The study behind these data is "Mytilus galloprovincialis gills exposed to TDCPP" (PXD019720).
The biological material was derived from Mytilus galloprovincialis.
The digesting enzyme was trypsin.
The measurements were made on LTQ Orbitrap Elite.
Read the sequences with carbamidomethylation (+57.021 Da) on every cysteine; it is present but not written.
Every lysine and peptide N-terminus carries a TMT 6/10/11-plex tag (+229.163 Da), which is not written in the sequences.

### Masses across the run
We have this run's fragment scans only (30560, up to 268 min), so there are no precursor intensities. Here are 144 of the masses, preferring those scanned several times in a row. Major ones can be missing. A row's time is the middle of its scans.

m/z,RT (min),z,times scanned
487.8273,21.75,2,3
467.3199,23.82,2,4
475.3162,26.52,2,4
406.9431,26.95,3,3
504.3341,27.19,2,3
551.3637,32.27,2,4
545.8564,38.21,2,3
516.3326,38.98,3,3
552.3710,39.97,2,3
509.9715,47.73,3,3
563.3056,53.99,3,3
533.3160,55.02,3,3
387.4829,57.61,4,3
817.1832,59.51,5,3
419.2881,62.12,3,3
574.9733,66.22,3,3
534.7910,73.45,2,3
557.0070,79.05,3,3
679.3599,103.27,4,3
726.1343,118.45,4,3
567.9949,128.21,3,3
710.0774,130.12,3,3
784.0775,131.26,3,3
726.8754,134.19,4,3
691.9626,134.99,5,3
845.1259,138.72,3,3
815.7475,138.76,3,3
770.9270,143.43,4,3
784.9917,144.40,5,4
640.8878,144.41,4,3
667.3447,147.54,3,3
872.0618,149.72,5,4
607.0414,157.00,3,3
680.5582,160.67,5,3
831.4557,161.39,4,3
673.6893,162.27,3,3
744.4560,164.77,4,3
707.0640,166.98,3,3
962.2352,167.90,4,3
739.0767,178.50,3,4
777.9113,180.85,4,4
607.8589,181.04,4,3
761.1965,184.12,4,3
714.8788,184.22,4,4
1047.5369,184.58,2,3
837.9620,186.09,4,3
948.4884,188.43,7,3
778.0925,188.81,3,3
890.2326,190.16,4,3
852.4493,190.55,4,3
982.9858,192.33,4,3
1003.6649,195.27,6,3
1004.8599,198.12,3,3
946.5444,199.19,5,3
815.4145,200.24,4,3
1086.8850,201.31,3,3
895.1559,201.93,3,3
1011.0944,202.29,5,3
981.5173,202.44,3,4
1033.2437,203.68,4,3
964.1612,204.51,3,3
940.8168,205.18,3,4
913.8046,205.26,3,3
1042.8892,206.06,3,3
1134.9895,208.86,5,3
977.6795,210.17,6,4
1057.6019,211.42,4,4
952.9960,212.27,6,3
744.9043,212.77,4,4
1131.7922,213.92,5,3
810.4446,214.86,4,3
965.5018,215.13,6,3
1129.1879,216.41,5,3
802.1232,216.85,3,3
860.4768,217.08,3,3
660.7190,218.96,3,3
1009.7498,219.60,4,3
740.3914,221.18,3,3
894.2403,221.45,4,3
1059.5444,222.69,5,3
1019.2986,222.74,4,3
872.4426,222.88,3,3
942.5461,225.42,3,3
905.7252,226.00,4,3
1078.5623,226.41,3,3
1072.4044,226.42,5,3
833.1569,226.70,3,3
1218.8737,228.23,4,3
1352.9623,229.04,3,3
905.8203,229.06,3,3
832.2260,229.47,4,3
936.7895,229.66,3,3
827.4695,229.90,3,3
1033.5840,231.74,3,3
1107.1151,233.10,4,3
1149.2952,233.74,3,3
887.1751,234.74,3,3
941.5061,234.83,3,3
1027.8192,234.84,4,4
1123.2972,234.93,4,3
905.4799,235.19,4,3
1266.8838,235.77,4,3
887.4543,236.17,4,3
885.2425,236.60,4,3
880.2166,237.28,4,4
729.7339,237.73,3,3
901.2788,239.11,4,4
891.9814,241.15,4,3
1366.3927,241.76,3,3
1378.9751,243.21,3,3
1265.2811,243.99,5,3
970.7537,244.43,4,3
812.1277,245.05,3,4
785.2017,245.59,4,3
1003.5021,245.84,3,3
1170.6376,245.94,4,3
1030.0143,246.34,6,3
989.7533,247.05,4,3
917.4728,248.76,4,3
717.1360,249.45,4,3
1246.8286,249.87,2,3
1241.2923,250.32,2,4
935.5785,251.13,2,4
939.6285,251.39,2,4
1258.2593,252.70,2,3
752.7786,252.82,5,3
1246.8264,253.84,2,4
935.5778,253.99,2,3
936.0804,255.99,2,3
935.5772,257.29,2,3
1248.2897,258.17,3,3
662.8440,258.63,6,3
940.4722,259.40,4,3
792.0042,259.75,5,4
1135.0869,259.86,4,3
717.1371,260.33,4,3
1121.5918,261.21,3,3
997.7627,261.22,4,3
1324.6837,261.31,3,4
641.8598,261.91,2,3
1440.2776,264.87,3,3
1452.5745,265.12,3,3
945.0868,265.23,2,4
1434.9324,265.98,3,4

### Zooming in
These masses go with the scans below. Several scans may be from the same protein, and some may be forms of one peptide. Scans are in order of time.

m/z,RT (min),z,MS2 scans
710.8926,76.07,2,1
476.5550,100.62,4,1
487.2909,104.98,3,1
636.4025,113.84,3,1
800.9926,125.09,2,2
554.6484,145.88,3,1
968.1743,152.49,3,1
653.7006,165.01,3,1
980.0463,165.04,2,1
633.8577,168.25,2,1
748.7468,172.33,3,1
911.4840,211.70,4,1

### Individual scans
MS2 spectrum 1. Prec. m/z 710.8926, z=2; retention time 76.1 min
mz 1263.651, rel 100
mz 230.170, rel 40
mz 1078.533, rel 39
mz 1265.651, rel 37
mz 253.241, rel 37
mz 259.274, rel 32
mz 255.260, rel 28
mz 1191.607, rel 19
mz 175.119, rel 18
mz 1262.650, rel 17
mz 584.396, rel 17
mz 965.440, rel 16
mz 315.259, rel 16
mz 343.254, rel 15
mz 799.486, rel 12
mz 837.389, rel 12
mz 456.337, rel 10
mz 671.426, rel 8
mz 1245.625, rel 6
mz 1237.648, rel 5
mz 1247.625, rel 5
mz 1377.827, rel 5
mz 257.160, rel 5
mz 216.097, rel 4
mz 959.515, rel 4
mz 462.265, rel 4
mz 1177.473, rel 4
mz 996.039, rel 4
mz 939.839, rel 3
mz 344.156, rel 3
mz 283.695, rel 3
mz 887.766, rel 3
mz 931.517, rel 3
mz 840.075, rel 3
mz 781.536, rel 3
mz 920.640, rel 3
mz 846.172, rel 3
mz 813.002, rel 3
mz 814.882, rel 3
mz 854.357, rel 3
Sequence: LLQSQCSTVR [high]
Peak identities: 175.119: y1+, 230.170: tag ion, 257.160: y2-NH3+, 315.259: a1+, 343.254: b1+, 344.156: int(QSQ), 456.337: b2+, 462.265: y4+, 584.396: b3+, 671.426: b4+, 799.486: b5+, 837.389: y7+, 931.517: a6+, 959.515: b6+, 965.440: y8+, 1078.533: y9+

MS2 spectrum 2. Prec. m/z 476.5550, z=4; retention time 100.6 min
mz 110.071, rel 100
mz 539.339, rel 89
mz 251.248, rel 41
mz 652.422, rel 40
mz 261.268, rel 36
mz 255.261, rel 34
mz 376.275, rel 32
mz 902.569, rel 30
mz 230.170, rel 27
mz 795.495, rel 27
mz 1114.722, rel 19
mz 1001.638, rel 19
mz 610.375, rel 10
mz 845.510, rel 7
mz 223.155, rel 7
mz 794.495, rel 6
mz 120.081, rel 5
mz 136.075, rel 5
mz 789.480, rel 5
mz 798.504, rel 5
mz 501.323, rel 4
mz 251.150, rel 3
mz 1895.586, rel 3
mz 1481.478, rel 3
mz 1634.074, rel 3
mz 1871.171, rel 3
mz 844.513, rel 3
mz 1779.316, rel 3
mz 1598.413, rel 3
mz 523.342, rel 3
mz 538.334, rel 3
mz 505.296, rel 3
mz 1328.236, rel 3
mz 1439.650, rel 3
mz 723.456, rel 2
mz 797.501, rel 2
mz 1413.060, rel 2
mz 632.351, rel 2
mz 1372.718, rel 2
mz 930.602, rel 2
Sequence: KSVEVLHIYK [high]
Peak identities: 110.071: immonium H, 136.075: immonium Y, 223.155: int(LH-CO), 230.170: tag ion, 251.150: int(LH), 376.275: y1+, 501.323: b5++, 539.339: y2+, 652.422: y3+, 789.480: y4+, 902.569: b4+, 1001.638: b5+, 1114.722: b6+

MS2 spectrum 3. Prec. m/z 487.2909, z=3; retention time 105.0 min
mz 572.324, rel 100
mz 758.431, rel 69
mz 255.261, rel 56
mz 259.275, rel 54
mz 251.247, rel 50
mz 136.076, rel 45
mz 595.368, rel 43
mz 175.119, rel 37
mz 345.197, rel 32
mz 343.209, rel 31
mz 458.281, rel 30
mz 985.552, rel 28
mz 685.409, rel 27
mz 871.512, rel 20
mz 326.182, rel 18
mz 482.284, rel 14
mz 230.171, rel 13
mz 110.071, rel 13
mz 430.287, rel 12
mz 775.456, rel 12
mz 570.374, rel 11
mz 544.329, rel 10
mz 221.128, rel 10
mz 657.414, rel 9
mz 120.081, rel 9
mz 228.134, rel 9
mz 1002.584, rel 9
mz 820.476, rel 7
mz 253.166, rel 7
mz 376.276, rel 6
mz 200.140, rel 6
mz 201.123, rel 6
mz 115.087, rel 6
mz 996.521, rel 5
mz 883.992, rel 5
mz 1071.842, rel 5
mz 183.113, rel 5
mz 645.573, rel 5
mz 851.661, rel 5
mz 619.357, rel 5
Sequence: DINIYLRPAR [high]
Peak identities: 136.076: immonium Y, 175.119: y1+, 200.140: int(IN-CO), 228.134: int(IN), 230.171: tag ion, 326.182: y3-NH3+, 343.209: y3+, 345.197: b1+, 430.287: a2+, 458.281: b2+, 482.284: y4-NH3+, 544.329: a3+, 572.324: b3+, 595.368: y5-NH3+, 657.414: a4+, 685.409: b4+, 758.431: y6-NH3+, 775.456: y6+, 871.512: y7-NH3+, 985.552: y8-NH3+, 1002.584: y8+

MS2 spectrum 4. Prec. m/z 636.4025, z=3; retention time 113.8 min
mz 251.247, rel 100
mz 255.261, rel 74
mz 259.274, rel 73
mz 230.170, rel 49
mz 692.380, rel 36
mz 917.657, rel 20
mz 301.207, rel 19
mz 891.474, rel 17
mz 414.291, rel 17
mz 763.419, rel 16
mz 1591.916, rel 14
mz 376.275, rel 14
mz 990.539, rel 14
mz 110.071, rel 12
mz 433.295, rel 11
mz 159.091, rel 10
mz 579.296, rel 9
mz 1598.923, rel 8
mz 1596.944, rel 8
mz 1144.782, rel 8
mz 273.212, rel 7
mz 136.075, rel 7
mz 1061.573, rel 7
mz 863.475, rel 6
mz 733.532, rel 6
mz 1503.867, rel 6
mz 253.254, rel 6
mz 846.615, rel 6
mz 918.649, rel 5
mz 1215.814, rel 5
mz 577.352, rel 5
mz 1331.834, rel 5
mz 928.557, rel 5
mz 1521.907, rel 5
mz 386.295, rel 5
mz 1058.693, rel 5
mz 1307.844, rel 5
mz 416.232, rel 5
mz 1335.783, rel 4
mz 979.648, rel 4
Sequence: AIYDAQVAIKK [high]
Peak identities: 136.075: immonium Y, 230.170: tag ion, 273.212: a1+, 301.207: b1+, 376.275: y1+, 386.295: a2+, 414.291: b2+, 577.352: b3+, 692.380: b4+, 733.532: y2+, 763.419: b5+, 846.615: y3+, 863.475: a6+, 891.474: b6+, 917.657: y4+, 990.539: b7+, 1061.573: b8+, 1144.782: y6+, 1215.814: y7+

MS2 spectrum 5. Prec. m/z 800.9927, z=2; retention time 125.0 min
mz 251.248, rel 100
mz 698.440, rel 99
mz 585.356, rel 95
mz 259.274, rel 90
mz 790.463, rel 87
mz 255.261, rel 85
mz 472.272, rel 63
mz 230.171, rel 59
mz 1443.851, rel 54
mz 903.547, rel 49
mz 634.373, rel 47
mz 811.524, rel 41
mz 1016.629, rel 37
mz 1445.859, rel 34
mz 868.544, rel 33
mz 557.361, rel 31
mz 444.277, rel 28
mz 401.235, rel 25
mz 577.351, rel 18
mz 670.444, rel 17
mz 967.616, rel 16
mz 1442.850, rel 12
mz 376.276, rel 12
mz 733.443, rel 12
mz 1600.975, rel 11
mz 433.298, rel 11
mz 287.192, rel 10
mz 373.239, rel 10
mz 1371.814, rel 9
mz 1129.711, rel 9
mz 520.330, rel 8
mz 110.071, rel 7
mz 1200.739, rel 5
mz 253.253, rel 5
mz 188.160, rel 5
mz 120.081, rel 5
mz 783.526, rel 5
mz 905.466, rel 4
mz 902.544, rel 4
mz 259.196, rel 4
Sequence: GNALLIGVGGSGK [high]
Peak identities: 230.171: tag ion, 259.196: a1+, 287.192: b1+, 373.239: a2+, 376.276: y1+, 401.235: b2+, 433.298: y2+, 444.277: a3+, 472.272: b3+, 520.330: y3+, 557.361: a4+, 577.351: y4+, 585.356: b4+, 634.373: y5+, 670.444: a5+, 698.440: b5+, 733.443: y6+, 783.526: a6+, 790.463: y7+, 811.524: b6+, 868.544: b7+, 903.547: y8+, 967.616: b8+, 1016.629: y9+, 1129.711: y10+, 1600.975: parent+

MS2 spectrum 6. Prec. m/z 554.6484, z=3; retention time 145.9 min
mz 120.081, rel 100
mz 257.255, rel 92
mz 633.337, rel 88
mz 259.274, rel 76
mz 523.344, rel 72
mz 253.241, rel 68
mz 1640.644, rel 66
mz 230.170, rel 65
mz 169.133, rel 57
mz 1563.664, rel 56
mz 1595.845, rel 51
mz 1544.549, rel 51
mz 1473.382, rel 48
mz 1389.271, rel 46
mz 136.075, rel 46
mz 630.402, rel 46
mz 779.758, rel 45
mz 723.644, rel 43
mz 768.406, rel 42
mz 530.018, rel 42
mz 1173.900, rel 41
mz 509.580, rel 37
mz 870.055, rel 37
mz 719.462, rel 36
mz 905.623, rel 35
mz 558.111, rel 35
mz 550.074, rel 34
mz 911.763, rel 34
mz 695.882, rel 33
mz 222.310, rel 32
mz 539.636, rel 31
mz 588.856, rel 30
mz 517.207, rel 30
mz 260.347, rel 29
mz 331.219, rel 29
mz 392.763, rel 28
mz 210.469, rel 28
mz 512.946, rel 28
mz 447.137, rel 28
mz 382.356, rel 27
Sequence: TQSSYFPVFK [fairly high]
Peak identities: 120.081: immonium F, 136.075: immonium Y, 230.170: tag ion, 331.219: b1+, 523.344: y2+, 633.337: b4+, 719.462: y4+

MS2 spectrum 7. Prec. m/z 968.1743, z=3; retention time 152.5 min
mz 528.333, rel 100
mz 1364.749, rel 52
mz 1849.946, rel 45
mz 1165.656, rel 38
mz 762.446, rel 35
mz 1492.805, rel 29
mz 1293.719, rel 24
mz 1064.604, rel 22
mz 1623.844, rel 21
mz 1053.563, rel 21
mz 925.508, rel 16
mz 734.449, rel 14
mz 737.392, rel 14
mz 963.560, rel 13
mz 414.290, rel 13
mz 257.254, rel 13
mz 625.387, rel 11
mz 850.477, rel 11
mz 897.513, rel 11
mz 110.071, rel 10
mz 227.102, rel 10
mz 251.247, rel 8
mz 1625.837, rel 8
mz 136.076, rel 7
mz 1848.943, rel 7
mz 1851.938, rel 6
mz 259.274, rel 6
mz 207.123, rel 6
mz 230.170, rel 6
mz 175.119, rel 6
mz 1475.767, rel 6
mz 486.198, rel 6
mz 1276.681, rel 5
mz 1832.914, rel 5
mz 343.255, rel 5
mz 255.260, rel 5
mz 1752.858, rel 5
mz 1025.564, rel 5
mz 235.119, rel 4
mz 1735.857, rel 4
Sequence: LANPHYQPEMQAQTTLINFTVTR [high]
Peak identities: 110.071: immonium H, 136.076: immonium Y, 175.119: y1+, 207.123: int(PH-CO), 227.102: int(PE), 230.170: tag ion, 235.119: int(PH), 343.255: b1+, 414.290: b2+, 486.198: int(QPEM), 528.333: b3+, 625.387: b4+, 734.449: a5+, 737.392: y6+, 762.446: b5+, 850.477: y7+, 897.513: a6+, 925.508: b6+, 963.560: y8+, 1025.564: a7+, 1053.563: b7+, 1064.604: y9+, 1165.656: y10+, 1276.681: y11-NH3+, 1293.719: y11+, 1364.749: y12+, 1492.805: y13+, 1623.844: y14+, 1735.857: y15-NH3+, 1832.914: y16-NH3+, 1849.946: y16+

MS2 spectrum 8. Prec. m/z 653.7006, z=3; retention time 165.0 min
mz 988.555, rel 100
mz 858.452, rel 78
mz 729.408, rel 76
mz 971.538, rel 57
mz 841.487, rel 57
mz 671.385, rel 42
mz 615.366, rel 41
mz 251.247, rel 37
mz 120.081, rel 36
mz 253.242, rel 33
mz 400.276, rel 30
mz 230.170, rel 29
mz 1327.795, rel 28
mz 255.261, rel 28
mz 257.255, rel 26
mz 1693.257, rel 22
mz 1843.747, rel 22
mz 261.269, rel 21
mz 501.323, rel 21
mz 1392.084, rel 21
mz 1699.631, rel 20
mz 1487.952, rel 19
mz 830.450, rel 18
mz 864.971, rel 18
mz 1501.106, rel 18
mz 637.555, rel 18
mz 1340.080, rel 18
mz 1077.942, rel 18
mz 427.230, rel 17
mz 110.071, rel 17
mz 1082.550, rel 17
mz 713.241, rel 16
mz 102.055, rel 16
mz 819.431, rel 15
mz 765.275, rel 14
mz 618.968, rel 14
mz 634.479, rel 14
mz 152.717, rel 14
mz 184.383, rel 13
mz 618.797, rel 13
Sequence: AVTNNELFGIINPATR [high]
Peak identities: 102.055: immonium E, 120.081: immonium F, 230.170: tag ion, 400.276: b2+, 427.230: y4-NH3+, 501.323: b3+, 615.366: b4+, 671.385: y6+, 729.408: b5+, 841.487: y8+, 858.452: b6+, 971.538: b7+, 988.555: y9+

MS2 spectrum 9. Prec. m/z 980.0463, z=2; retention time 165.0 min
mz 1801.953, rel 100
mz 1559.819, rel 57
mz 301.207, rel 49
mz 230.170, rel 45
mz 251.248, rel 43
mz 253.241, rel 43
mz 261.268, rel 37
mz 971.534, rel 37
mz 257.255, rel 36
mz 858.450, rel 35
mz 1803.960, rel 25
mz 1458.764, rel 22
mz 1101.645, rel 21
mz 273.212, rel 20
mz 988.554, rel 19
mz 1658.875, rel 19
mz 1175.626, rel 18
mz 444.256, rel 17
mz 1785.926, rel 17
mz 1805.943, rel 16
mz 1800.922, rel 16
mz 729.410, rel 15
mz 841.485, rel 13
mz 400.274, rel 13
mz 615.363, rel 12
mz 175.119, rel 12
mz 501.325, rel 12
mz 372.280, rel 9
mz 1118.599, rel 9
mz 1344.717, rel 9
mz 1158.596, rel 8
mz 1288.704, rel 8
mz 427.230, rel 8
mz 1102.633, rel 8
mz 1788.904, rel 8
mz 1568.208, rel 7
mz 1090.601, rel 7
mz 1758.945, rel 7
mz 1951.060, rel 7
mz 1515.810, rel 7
The same neutral mass as scan 8, at another charge and at about the same time. Recurring here: that scan's b2+, b3+, b4+, b5+, b6+, b7+, y8+ and y9+.
Sequence: AVTNNELFGIINPATR [high]
Peak identities: 175.119: y1+, 230.170: tag ion, 273.212: a1+, 301.207: b1+, 372.280: a2+, 400.274: b2+, 427.230: y4-NH3+, 444.256: y4+, 501.325: b3+, 615.363: b4+, 729.410: b5+, 841.485: y8+, 858.450: b6+, 971.534: b7+, 988.554: y9+, 1090.601: a8+, 1101.645: y10+, 1118.599: b8+, 1158.596: b9-NH3+, 1175.626: b9+, 1288.704: b10+, 1344.717: y12+, 1458.764: y13+, 1515.810: b12+, 1559.819: y14+, 1658.875: y15+

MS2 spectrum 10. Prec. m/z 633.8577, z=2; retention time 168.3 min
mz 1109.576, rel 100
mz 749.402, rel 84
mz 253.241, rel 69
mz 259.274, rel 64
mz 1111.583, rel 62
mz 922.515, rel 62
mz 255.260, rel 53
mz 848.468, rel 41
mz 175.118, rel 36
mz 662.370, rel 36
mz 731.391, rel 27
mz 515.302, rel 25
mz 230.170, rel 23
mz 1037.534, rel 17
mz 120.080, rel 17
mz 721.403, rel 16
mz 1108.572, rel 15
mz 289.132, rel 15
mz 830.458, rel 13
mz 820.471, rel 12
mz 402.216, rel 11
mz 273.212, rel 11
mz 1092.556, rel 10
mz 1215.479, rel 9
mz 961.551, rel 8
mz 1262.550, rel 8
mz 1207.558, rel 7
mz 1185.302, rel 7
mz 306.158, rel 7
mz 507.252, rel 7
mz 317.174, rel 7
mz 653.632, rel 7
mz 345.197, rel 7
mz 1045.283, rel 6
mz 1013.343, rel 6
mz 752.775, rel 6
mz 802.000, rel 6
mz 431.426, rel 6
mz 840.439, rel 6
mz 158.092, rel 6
Sequence: DGLFSVIMR [low]; DGLFSVLMR [low]
The sequence fits with Ile and with Leu.
Peak identities for the first candidate: 120.080: immonium F, 158.092: y1-NH3+, 175.118: y1+, 230.170: tag ion, 289.132: y2-NH3+, 306.158: y2+, 345.197: b1+, 402.216: b2+, 515.302: b3+, 662.370: b4+, 721.403: a5+, 731.391: b5-H2O+, 749.402: b5+, 820.471: a6+, 830.458: b6-H2O+, 848.468: b6+, 922.515: y8+, 961.551: b7+

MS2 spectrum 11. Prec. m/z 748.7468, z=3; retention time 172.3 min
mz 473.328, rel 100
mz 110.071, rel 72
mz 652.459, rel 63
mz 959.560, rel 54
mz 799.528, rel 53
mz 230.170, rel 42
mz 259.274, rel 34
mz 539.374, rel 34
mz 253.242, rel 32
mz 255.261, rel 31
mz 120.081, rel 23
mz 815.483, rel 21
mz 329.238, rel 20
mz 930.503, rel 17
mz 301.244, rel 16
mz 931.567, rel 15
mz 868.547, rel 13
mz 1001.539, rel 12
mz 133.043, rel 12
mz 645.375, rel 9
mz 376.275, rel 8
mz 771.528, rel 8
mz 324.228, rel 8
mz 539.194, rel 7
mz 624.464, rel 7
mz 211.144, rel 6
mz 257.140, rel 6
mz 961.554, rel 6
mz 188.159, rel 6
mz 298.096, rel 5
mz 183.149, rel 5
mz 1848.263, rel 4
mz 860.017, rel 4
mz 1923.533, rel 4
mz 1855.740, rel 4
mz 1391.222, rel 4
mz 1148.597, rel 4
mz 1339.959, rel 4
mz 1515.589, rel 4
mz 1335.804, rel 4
Sequence: VPLIFCHFAN(deam)GIGDPK [high]
Peak identities: 110.071: immonium H, 120.081: immonium F, 133.043: immonium C(cam), 183.149: int(PL-CO), 211.144: int(PL), 230.170: tag ion, 298.096: int(CH), 301.244: a1+, 324.228: int(PLI), 329.238: b1+, 376.275: y1+, 473.328: y2+, 539.374: b3+, 624.464: a4+, 645.375: y4+, 652.459: b4+, 771.528: a5+, 799.528: b5+, 815.483: y6+, 930.503: y7+, 931.567: a6+, 959.560: b6+, 1001.539: y8+

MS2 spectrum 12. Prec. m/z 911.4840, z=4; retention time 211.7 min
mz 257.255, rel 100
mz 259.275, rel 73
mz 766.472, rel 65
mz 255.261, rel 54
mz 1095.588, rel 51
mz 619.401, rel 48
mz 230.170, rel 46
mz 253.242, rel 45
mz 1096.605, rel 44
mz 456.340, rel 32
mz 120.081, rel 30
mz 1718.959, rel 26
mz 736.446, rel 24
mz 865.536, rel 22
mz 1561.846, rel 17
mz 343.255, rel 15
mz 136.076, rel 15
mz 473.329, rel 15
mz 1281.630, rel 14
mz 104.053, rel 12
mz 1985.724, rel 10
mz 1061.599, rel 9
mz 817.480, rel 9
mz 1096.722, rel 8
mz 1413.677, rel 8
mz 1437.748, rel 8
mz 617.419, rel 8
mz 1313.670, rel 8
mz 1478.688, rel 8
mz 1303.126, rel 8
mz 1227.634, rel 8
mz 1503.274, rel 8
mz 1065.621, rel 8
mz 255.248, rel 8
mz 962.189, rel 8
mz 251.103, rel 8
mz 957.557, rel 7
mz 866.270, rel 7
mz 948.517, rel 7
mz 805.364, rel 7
Sequence: LIYFVDDMNMPEVDKYFTVQPHTLIR [fairly high]
Peak identities: 104.053: immonium M, 120.081: immonium F, 136.076: immonium Y, 230.170: tag ion, 343.255: b1+, 456.340: b2+, 619.401: b3+, 736.446: y6+, 766.472: b4+, 865.536: b5+, 1095.588: b7+, 1281.630: b17-NH3++

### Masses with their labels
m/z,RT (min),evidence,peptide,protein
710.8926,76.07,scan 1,LLQSQCSTVR,"Dynein heavy chain, axonemal (A0A8B6DPS1)"
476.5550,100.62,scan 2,KSVEVLHIYK,"Dynein heavy chain, axonemal (A0A8B6DPS1)"
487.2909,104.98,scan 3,DINIYLRPAR,"Dynein heavy chain, axonemal (A0A8B6DPS1)"
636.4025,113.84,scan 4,AIYDAQVAIKK,"Dynein heavy chain, axonemal (A0A8B6DPS1)"
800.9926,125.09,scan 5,GNALLIGVGGSGK,"Dynein heavy chain, axonemal (A0A8B6DPS1)"
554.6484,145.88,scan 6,TQSSYFPVFK,"Dynein heavy chain, axonemal (A0A8B6DPS1)"
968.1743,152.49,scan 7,LANPHYQPEMQAQTTLINFTVTR,"Dynein heavy chain, axonemal (A0A8B6DPS1)"
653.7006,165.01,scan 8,AVTNNELFGIINPATR,"Dynein heavy chain, axonemal (A0A8B6DPS1)"
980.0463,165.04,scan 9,AVTNNELFGIINPATR,"Dynein heavy chain, axonemal (A0A8B6DPS1)"
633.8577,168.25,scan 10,DGLFSVIMR (I or L uncertain),"Dynein heavy chain, axonemal (A0A8B6DPS1)"
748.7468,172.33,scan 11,VPLIFCHFAN(deam)GIGDPK,"Dynein heavy chain, axonemal (A0A8B6DPS1)"
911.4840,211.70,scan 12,LIYFVDDMNMPEVDKYFTVQPHTLIR,"Dynein heavy chain, axonemal (A0A8B6DPS1)"

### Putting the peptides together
- Scans 1, 2, 3, 4, 5, 6, 7, 8, 9, 10, 11 and 12: 11 peptides of Dynein heavy chain, axonemal (MGAL_10B063050, A0A8B6DPS1). These scans cover residues 260-269, 284-293, 372-381, 559-569, 1660-1669, 2161-2176, 2180-2188, 2516-2541, 2727-2742, 2794-2806 and 3533-3555 of its 4464 residues.